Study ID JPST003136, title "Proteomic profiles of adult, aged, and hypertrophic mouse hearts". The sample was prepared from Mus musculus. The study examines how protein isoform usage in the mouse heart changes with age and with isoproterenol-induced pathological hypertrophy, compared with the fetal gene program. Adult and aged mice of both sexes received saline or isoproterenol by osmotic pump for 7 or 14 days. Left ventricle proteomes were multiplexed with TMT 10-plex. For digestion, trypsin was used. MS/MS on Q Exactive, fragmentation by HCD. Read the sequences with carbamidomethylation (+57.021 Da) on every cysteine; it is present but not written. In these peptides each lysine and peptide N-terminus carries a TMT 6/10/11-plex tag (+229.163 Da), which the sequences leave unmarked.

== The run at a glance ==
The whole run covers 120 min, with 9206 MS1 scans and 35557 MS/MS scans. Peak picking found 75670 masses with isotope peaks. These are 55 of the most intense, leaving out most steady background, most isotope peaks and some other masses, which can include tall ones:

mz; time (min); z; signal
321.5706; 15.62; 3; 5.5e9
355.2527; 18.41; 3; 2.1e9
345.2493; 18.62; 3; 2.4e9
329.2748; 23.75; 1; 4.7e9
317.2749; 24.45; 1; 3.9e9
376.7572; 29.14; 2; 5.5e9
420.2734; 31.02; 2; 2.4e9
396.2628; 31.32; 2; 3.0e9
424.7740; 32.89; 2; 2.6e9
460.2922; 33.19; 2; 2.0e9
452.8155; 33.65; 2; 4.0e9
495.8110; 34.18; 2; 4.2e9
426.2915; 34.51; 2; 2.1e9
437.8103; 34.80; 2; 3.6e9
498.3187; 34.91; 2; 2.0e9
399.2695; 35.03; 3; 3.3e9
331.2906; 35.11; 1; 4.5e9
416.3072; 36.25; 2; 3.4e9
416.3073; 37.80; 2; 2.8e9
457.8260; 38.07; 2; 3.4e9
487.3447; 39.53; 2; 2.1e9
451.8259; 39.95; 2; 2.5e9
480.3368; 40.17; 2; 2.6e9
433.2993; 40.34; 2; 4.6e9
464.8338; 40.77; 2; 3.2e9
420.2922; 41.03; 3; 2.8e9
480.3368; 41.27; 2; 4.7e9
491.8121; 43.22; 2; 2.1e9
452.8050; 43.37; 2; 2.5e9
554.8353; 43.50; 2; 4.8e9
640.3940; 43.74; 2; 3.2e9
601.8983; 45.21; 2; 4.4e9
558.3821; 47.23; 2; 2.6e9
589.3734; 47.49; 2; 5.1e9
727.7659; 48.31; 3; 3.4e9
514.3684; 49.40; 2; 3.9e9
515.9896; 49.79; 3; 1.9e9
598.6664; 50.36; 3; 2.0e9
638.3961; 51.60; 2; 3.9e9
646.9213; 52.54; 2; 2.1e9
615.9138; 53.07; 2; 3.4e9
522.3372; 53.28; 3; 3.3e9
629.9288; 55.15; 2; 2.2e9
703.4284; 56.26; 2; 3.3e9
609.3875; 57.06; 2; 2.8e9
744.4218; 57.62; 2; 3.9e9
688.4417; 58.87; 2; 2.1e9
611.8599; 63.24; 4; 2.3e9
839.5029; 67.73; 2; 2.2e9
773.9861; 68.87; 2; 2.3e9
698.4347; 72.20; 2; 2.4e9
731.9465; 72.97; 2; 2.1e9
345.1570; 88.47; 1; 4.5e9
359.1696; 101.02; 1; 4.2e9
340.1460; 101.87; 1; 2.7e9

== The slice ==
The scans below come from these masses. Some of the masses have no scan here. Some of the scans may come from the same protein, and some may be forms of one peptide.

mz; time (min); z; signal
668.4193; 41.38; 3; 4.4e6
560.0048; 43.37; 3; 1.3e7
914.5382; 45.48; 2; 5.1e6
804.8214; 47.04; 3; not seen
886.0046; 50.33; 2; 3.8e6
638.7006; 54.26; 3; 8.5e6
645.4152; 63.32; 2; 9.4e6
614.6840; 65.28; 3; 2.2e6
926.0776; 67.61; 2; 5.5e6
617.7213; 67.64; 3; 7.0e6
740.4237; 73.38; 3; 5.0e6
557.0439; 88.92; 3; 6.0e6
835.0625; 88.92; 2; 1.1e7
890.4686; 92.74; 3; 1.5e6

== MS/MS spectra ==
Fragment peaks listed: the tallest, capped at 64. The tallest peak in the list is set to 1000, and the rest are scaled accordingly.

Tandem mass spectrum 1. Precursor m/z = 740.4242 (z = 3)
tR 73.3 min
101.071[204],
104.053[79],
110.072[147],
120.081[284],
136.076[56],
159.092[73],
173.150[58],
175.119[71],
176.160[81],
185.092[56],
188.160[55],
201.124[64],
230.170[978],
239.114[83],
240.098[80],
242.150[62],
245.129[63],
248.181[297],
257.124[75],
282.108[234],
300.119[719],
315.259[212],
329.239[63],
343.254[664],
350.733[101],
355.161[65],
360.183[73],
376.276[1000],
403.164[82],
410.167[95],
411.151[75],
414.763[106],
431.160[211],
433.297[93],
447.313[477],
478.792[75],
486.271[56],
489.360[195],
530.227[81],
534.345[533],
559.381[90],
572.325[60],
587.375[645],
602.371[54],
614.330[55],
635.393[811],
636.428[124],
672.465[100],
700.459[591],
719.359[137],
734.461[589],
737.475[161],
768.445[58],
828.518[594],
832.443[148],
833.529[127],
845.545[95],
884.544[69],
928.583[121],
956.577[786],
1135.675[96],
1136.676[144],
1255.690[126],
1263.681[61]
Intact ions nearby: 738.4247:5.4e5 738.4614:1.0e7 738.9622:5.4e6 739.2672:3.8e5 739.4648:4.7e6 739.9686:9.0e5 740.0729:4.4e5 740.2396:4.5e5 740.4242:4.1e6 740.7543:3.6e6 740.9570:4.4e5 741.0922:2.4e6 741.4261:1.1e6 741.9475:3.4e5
Assignment: LPFLQQPSDMVVTSAK - almost certain, 99%
Assignments:
m/z 376.28: y(1)
m/z 447.31: y(2)
m/z 534.35: y(3)
m/z 635.39: y(4)
m/z 734.46: y(5)
m/z 833.53: y(6)
m/z 1263.68: y(10)
m/z 343.25: b(1)
m/z 587.38: b(3)
m/z 700.46: b(4)
m/z 828.52: b(5)
m/z 956.58: b(6)
m/z 1255.69: b(9)
m/z 315.26: a(1)
m/z 559.38: a(3)
m/z 672.47: a(4)
m/z 928.58: a(6)
m/z 185.09: int(PS)
m/z 201.12: int(VT)
m/z 242.15: int(LQ)
m/z 245.13: int(PF)
m/z 257.12: int(QQ)
m/z 282.11: int(PSD-H2O)
m/z 300.12: int(PSD)
m/z 431.16: int(PSDM)
m/z 486.27: int(PFLQ)
m/z 530.23: int(PSDMV)
m/z 614.33: int(PFLQQ)
m/z 101.07: imm(Q)
m/z 104.05: imm(M)
m/z 120.08: imm(F)
m/z 230.17: intact tag

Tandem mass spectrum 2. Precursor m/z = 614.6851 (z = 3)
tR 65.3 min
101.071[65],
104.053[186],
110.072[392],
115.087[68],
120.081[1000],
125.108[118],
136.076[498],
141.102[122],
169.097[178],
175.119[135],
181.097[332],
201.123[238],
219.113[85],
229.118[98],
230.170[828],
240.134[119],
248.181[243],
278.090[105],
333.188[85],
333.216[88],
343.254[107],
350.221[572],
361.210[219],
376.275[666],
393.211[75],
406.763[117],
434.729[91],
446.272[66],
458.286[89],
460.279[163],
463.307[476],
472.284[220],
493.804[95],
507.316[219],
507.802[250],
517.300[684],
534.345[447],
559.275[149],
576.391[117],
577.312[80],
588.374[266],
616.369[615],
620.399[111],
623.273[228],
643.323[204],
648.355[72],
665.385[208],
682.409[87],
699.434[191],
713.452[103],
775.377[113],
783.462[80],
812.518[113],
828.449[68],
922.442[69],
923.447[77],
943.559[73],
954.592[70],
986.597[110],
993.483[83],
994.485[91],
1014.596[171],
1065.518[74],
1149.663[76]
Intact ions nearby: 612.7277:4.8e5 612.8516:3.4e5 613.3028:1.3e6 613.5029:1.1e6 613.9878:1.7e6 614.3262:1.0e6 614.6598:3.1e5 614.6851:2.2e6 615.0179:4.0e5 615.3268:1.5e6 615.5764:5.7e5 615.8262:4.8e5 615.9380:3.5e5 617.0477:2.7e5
Assignment: RVVDLMAYMASK - almost certain, 99%
Assignments:
m/z 376.28: y(1)
m/z 463.31: y(2)
m/z 534.35: y(3)
m/z 665.39: y(4)
m/z 828.45: y(5)
m/z 699.43: b(4)
m/z 350.22: b(4)++
m/z 812.52: b(5)
m/z 406.76: b(5)++
m/z 943.56: b(6)
m/z 472.28: b(6)++
m/z 1014.60: b(7)
m/z 507.80: b(7)++
m/z 648.36: y(4)-NH3
m/z 682.41: b(4)-NH3
m/z 986.60: a(7)
m/z 104.05: imm(M)
m/z 136.08: imm(Y)
m/z 230.17: intact tag

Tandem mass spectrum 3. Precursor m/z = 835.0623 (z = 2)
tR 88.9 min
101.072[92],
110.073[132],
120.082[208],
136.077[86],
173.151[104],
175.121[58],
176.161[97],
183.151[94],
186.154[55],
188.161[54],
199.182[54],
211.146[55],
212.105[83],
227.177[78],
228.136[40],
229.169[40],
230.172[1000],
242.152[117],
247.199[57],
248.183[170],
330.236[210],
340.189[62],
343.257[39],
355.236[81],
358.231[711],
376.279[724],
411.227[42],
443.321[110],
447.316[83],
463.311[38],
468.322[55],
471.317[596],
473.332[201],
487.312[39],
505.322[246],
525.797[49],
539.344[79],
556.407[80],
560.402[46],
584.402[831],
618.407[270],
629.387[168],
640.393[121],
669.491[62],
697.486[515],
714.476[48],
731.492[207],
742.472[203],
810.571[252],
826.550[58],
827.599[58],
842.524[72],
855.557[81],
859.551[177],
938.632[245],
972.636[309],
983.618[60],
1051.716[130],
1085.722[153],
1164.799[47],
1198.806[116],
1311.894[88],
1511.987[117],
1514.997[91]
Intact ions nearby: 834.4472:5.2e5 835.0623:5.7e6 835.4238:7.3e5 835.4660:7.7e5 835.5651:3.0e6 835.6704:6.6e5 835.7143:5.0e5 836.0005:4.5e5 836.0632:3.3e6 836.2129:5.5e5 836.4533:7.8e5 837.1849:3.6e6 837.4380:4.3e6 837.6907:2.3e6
Assignment: QLLILQLLEK - highly likely, 90%
Assignments:
m/z 376.28: y(1)
m/z 505.32: y(2)
m/z 618.41: y(3)
m/z 731.49: y(4)
m/z 859.55: y(5)
m/z 972.64: y(6)
m/z 1085.72: y(7)
m/z 1198.81: y(8)
m/z 1311.89: y(9)
m/z 358.23: b(1)
m/z 471.32: b(2)
m/z 584.40: b(3)
m/z 697.49: b(4)
m/z 810.57: b(5)
m/z 938.63: b(6)
m/z 1051.72: b(7)
m/z 1164.80: b(8)
m/z 487.31: y(2)-H2O
m/z 842.52: y(5)-NH3
m/z 330.24: a(1)
m/z 443.32: a(2)
m/z 556.41: a(3)
m/z 669.49: a(4)
m/z 826.55: p-NH3++
m/z 199.18: int(LL-CO)
m/z 227.18: int(LL)
m/z 242.15: int(LQ)
m/z 355.24: int(ILQ)
m/z 468.32: int(LILQ)
m/z 101.07: imm(Q)
m/z 230.17: intact tag

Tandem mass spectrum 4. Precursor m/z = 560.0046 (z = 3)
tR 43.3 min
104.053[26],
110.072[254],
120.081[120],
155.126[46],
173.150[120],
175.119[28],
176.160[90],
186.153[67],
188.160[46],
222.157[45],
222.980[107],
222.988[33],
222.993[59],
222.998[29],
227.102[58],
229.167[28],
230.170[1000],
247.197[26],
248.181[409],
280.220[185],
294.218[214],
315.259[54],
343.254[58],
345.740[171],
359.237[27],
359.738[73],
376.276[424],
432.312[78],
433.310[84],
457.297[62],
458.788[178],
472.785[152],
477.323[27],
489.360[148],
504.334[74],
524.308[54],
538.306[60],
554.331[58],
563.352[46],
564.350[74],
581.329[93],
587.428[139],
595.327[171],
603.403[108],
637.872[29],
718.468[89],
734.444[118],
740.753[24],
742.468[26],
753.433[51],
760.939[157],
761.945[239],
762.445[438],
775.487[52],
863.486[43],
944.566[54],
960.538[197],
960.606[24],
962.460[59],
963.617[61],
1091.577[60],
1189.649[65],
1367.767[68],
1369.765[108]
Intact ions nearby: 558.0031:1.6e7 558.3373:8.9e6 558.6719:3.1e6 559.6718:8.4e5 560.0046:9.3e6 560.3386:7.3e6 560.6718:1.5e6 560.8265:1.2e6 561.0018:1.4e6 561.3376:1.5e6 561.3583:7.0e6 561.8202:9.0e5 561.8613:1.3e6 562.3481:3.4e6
Assignment: KEMPMNIK - more likely than not, 65% / KMEPMNIK - less likely, 30%
Assignments, assuming the first:
m/z 376.28: y(1)
m/z 489.36: y(2)
m/z 603.40: y(3)
m/z 734.44: y(4)
m/z 1091.58: y(7)
m/z 587.43: b(1)
m/z 294.22: b(1)++
m/z 944.57: b(4)
m/z 472.79: b(4)++
m/z 538.31: b(5)++
m/z 1189.65: b(6)
m/z 595.33: b(6)++
m/z 554.33: p-NH3+++
m/z 104.05: imm(M)
m/z 230.17: intact tag

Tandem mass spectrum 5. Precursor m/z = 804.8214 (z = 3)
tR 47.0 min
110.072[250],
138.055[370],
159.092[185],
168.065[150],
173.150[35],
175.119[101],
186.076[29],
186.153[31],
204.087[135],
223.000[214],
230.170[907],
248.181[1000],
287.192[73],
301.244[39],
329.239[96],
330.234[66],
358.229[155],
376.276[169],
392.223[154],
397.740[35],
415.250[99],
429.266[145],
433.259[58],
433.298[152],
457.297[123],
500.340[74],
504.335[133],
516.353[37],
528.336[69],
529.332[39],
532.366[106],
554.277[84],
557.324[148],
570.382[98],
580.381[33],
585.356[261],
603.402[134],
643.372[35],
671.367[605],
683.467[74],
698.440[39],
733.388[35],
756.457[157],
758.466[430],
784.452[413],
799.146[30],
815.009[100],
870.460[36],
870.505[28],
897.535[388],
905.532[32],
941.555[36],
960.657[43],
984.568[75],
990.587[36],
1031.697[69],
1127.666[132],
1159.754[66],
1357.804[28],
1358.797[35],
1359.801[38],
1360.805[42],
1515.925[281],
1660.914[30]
Assignment: GAAQNIIPASTGAAKAVGK - almost certain, 99%
Assignments:
m/z 376.28: y(1)
m/z 433.30: y(2)
m/z 532.37: y(3)
m/z 603.40: y(4)
m/z 960.66: y(5)
m/z 1031.70: y(6)
m/z 516.35: y(6)++
m/z 1159.75: y(8)
m/z 580.38: y(8)++
m/z 1515.93: y(12)
m/z 758.47: y(12)++
m/z 815.01: y(13)++
m/z 287.19: b(1)
m/z 358.23: b(2)
m/z 429.27: b(3)
m/z 557.32: b(4)
m/z 671.37: b(5)
m/z 784.45: b(6)
m/z 897.54: b(7)
m/z 905.53: b(15)++
m/z 990.59: b(17)++
m/z 330.23: a(2)
m/z 529.33: a(4)
m/z 643.37: a(5)
m/z 756.46: a(6)
m/z 799.15: p-NH3+++
m/z 500.34: int(AAK)
m/z 230.17: intact tag

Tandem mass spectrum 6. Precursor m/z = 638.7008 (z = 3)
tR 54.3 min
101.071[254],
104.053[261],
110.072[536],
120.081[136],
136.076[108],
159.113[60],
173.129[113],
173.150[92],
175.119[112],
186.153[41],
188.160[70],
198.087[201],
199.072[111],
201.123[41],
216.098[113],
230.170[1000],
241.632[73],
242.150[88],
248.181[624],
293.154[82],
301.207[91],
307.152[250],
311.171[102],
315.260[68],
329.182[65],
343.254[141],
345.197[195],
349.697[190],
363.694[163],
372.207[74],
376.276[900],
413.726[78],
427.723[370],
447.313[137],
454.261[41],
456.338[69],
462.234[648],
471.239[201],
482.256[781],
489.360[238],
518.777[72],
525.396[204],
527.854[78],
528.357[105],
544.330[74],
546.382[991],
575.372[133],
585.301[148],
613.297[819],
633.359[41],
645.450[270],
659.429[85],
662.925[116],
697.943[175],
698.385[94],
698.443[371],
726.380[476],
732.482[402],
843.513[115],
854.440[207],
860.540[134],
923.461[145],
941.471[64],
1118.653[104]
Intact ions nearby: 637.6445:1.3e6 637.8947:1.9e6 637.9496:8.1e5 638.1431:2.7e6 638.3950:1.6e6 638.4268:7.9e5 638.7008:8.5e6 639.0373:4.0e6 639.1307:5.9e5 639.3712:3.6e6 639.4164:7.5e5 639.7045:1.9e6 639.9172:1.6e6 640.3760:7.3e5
Assignment: DHMIQSLQSVGLK - almost certain, 99%
Assignments:
m/z 376.28: y(1)
m/z 489.36: y(2)
m/z 546.38: y(3)
m/z 645.45: y(4)
m/z 732.48: y(5)
m/z 860.54: y(6)
m/z 345.20: b(1)
m/z 482.26: b(2)
m/z 241.63: b(2)++
m/z 613.30: b(3)
m/z 307.15: b(3)++
m/z 726.38: b(4)
m/z 363.69: b(4)++
m/z 854.44: b(5)
m/z 427.72: b(5)++
m/z 941.47: b(6)
m/z 471.24: b(6)++
m/z 843.51: y(6)-NH3
m/z 923.46: b(6)-H2O
m/z 462.23: b(6)-H2O++
m/z 518.78: b(7)-H2O++
m/z 454.26: a(2)
m/z 585.30: a(3)
m/z 698.39: a(4)
m/z 173.13: int(SL-CO)
m/z 198.09: int(QS-H2O)
m/z 201.12: int(SL)
m/z 216.10: int(QS)
m/z 242.15: int(IQ)
m/z 311.17: int(IQS-H2O)
m/z 329.18: int(IQS)
m/z 101.07: imm(Q)
m/z 104.05: imm(M)
m/z 110.07: imm(H)
m/z 230.17: intact tag

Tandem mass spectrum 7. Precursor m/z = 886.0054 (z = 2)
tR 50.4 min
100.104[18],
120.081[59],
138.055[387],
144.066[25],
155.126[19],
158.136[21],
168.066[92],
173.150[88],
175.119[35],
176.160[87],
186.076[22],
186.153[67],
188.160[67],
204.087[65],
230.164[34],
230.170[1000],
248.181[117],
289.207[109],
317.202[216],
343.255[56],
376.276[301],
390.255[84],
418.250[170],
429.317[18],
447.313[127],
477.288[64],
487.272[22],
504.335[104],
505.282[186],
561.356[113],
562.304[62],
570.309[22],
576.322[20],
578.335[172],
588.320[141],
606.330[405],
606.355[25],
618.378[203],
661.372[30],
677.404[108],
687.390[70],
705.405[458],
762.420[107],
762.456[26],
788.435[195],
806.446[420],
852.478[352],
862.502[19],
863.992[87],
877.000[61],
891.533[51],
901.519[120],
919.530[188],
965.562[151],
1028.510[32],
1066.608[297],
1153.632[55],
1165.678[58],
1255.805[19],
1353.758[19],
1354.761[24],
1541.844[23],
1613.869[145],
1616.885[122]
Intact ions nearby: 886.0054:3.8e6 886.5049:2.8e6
Assignment: STSTVTLFSGGGAK - almost certain, 99%
Assignments:
m/z 376.28: y(1)
m/z 447.31: y(2)
m/z 504.34: y(3)
m/z 561.36: y(4)
m/z 618.38: y(5)
m/z 852.48: y(7)
m/z 965.56: y(8)
m/z 1165.68: y(10)
m/z 1353.76: y(12)
m/z 317.20: b(1)
m/z 418.25: b(2)
m/z 505.28: b(3)
m/z 606.33: b(4)
m/z 705.41: b(5)
m/z 806.45: b(6)
m/z 919.53: b(7)
m/z 1066.61: b(8)
m/z 1153.63: b(9)
m/z 487.27: b(3)-H2O
m/z 588.32: b(4)-H2O
m/z 687.39: b(5)-H2O
m/z 788.44: b(6)-H2O
m/z 901.52: b(7)-H2O
m/z 289.21: a(1)
m/z 390.26: a(2)
m/z 477.29: a(3)
m/z 578.34: a(4)
m/z 677.40: a(5)
m/z 891.53: a(7)
m/z 877.00: p-H2O++
m/z 120.08: imm(F)
m/z 230.17: intact tag
m/z 1354.76: y(12) M+1

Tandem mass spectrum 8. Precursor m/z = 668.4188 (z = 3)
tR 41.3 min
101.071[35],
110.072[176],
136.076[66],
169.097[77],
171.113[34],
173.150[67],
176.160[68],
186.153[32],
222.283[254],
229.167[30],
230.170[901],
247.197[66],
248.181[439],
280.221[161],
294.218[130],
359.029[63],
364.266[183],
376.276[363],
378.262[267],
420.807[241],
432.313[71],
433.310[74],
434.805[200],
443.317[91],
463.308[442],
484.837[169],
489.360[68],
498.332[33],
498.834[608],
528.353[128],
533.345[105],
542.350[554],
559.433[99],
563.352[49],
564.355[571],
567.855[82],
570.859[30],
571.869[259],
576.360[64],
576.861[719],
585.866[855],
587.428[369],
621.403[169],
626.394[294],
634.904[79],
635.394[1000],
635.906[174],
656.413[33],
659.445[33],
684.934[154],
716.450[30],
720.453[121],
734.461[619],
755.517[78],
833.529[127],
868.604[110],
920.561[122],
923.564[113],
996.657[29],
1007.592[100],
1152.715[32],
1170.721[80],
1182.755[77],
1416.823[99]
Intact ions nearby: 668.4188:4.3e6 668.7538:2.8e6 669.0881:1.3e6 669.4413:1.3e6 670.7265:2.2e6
Assignment: KPALQSSVVATSK - almost certain, 99%
Assignments:
m/z 376.28: y(1)
m/z 463.31: y(2)
m/z 564.36: y(3)
m/z 635.39: y(4)
m/z 734.46: y(5)
m/z 833.53: y(6)
m/z 920.56: y(7)
m/z 1007.59: y(8)
m/z 1416.82: y(12)
m/z 587.43: b(1)
m/z 294.22: b(1)++
m/z 755.52: b(3)
m/z 378.26: b(3)++
m/z 868.60: b(4)
m/z 434.81: b(4)++
m/z 996.66: b(5)
m/z 498.83: b(5)++
m/z 542.35: b(6)++
m/z 1170.72: b(7)
m/z 585.87: b(7)++
m/z 684.93: b(9)++
m/z 720.45: b(10)++
m/z 716.45: y(5)-H2O
m/z 533.35: b(6)-H2O++
m/z 1152.72: b(7)-H2O
m/z 576.86: b(7)-H2O++
m/z 626.39: b(8)-H2O++
m/z 559.43: a(1)
m/z 169.10: int(PA)
m/z 171.11: int(VA)
m/z 101.07: imm(Q)
m/z 230.17: intact tag

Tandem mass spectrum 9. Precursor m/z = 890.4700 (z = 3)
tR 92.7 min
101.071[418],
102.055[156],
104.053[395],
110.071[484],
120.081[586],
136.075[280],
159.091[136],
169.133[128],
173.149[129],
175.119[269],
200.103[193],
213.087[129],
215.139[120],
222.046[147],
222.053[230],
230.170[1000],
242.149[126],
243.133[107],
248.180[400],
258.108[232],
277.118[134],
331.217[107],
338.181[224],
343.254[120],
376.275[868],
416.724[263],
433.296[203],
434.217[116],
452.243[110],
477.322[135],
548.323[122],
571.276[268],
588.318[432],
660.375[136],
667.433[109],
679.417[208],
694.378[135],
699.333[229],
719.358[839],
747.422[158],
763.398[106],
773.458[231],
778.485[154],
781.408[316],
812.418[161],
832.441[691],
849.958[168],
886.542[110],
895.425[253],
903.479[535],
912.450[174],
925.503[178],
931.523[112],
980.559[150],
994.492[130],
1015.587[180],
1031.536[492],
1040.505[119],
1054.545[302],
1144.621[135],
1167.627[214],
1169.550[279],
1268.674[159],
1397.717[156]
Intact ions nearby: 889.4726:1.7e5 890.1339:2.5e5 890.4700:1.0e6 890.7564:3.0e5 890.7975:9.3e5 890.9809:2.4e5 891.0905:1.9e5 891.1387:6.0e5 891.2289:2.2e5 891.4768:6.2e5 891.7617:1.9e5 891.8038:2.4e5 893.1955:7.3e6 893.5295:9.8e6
Assignment: TQEMLAQLQETLELIQHMQR - almost certain, 99%
Assignments:
m/z 175.12: y(1)
m/z 434.22: y(3)
m/z 571.28: y(4)
m/z 699.33: y(5)
m/z 812.42: y(6)
m/z 925.50: y(7)
m/z 1054.55: y(8)
m/z 1167.63: y(9)
m/z 1268.67: y(10)
m/z 1397.72: y(11)
m/z 763.40: y(12)++
m/z 331.22: b(1)
m/z 588.32: b(3)
m/z 719.36: b(4)
m/z 832.44: b(5)
m/z 903.48: b(6)
m/z 1031.54: b(7)
m/z 1144.62: b(8)
m/z 101.07: imm(Q)
m/z 102.06: imm(E)
m/z 104.05: imm(M)
m/z 110.07: imm(H)
m/z 230.17: intact tag

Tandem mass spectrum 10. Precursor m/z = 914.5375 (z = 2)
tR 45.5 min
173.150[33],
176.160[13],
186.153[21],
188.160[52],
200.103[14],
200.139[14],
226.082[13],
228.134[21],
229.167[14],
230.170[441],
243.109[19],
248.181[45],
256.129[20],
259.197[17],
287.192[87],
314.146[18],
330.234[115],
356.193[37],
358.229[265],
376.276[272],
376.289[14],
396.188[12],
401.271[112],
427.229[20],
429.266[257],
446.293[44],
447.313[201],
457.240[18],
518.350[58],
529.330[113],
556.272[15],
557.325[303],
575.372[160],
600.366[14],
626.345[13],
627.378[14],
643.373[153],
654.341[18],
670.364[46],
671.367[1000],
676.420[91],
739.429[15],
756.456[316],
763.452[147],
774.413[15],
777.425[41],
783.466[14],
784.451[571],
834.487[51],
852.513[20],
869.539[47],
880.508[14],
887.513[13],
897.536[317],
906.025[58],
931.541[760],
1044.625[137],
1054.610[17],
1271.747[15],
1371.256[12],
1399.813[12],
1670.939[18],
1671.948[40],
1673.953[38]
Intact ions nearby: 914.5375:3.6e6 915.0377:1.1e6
Compared with scan 5, this peptide measures about 584.38 Da lighter. The peaks in common include that scan's b(1), b(2), b(3), b(4), b(5), b(6), b(7) and y(1). Moved by the same mass: that scan's y(6) to 447.31 (y(2) here), y(8) to 575.37 (y(4) here), y(12) to 931.54 (y(8) here).
Assignment: GAAQNIIPASTGAAK - almost certain, 99%
Assignments:
m/z 376.28: y(1)
m/z 447.31: y(2)
m/z 518.35: y(3)
m/z 575.37: y(4)
m/z 676.42: y(5)
m/z 763.45: y(6)
m/z 834.49: y(7)
m/z 931.54: y(8)
m/z 1044.63: y(9)
m/z 1271.75: y(11)
m/z 1399.81: y(12)
m/z 287.19: b(1)
m/z 358.23: b(2)
m/z 429.27: b(3)
m/z 557.33: b(4)
m/z 671.37: b(5)
m/z 784.45: b(6)
m/z 897.54: b(7)
m/z 627.38: y(11)-H2O++
m/z 654.34: b(5)-NH3
m/z 880.51: b(7)-NH3
m/z 259.20: a(1)
m/z 330.23: a(2)
m/z 401.27: a(3)
m/z 529.33: a(4)
m/z 643.37: a(5)
m/z 756.46: a(6)
m/z 869.54: a(7)
m/z 906.03: p-NH3++
m/z 200.10: int(AQ)
m/z 200.14: int(NI-CO)
m/z 228.13: int(NI)
m/z 243.11: int(QN)
m/z 256.13: int(PAS)
m/z 314.15: int(AQN)
m/z 356.19: int(QNI)
m/z 427.23: int(AQNI)
m/z 230.17: intact tag

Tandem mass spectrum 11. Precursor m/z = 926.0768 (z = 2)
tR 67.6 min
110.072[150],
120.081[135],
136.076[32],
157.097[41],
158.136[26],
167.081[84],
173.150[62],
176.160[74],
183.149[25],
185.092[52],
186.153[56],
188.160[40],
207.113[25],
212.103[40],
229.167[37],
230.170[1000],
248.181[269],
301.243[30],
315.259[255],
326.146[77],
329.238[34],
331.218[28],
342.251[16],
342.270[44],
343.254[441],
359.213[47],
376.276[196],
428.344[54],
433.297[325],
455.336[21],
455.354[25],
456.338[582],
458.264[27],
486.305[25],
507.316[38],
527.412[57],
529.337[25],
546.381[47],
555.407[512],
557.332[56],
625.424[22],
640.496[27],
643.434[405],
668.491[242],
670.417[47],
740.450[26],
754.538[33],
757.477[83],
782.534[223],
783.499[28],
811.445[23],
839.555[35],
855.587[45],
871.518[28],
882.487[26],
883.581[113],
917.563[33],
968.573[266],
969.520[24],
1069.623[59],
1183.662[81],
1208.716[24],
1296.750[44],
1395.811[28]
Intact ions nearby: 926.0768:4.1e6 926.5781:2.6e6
Assignment: ILVLNTPNNPLGK - almost certain, 99%
Assignments:
m/z 376.28: y(1)
m/z 433.30: y(2)
m/z 546.38: y(3)
m/z 643.43: y(4)
m/z 757.48: y(5)
m/z 871.52: y(6)
m/z 968.57: y(7)
m/z 1069.62: y(8)
m/z 1183.66: y(9)
m/z 1296.75: y(10)
m/z 1395.81: y(11)
m/z 343.25: b(1)
m/z 456.34: b(2)
m/z 555.41: b(3)
m/z 668.49: b(4)
m/z 782.53: b(5)
m/z 883.58: b(6)
m/z 1208.72: b(9)
m/z 625.42: y(4)-H2O
m/z 740.45: y(5)-NH3
m/z 315.26: a(1)
m/z 428.34: a(2)
m/z 527.41: a(3)
m/z 640.50: a(4)
m/z 754.54: a(5)
m/z 855.59: a(6)
m/z 917.56: p-NH3++
m/z 212.10: int(PN)
m/z 326.15: int(PNN)
m/z 230.17: intact tag

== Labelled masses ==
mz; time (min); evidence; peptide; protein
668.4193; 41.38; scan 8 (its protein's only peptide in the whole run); KPALQSSVVATSK; Pnn (rests on one peptide)
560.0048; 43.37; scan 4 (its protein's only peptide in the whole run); KEMPMNIK (uncertain); L1 transposable element RRM domain-containing protein (Q3UW54), if the peptide is right (rests on one peptide)
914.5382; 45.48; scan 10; GAAQNIIPASTGAAK; Gapdh
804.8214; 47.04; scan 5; GAAQNIIPASTGAAKAVGK; Gapdh
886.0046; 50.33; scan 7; STSTVTLFSGGGAK; Myzap
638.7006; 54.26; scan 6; DHMIQSLQSVGLK; Kyat1
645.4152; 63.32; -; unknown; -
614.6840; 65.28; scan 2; RVVDLMAYMASK; Gapdh
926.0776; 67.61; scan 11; ILVLNTPNNPLGK; Kyat1
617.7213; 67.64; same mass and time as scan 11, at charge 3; ILVLNTPNNPLGK; Kyat1
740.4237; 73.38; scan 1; LPFLQQPSDMVVTSAK; Plin5
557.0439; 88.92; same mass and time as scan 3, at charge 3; QLLILQLLEK; Myzap
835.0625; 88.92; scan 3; QLLILQLLEK; Myzap
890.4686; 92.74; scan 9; TQEMLAQLQETLELIQHMQR; Plin5

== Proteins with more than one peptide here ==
- Scans 1 and 9: 2 peptides of Perilipin-5 (Plin5, Q8BVZ1). These scans cover residues 119-134 and 242-261 of its 463 residues.
- Scans 2, 5 and 10: 3 peptides of Glyceraldehyde-3-phosphate dehydrogenase (Gapdh, P16858). These scans cover residues 199-217 and 321-332 of its 333 residues.
- Scans 3 and 7: 2 peptides of Myocardial zonula adherens protein (Myzap, Q3UIJ9). These scans cover residues 4-17 and 385-394 of its 466 residues.
- Scans 6 and 11: 2 peptides of Kynurenine--oxoglutarate transaminase 1 (Kyat1, Q8BTY1). These scans cover residues 177-189 and 318-330 of its 424 residues.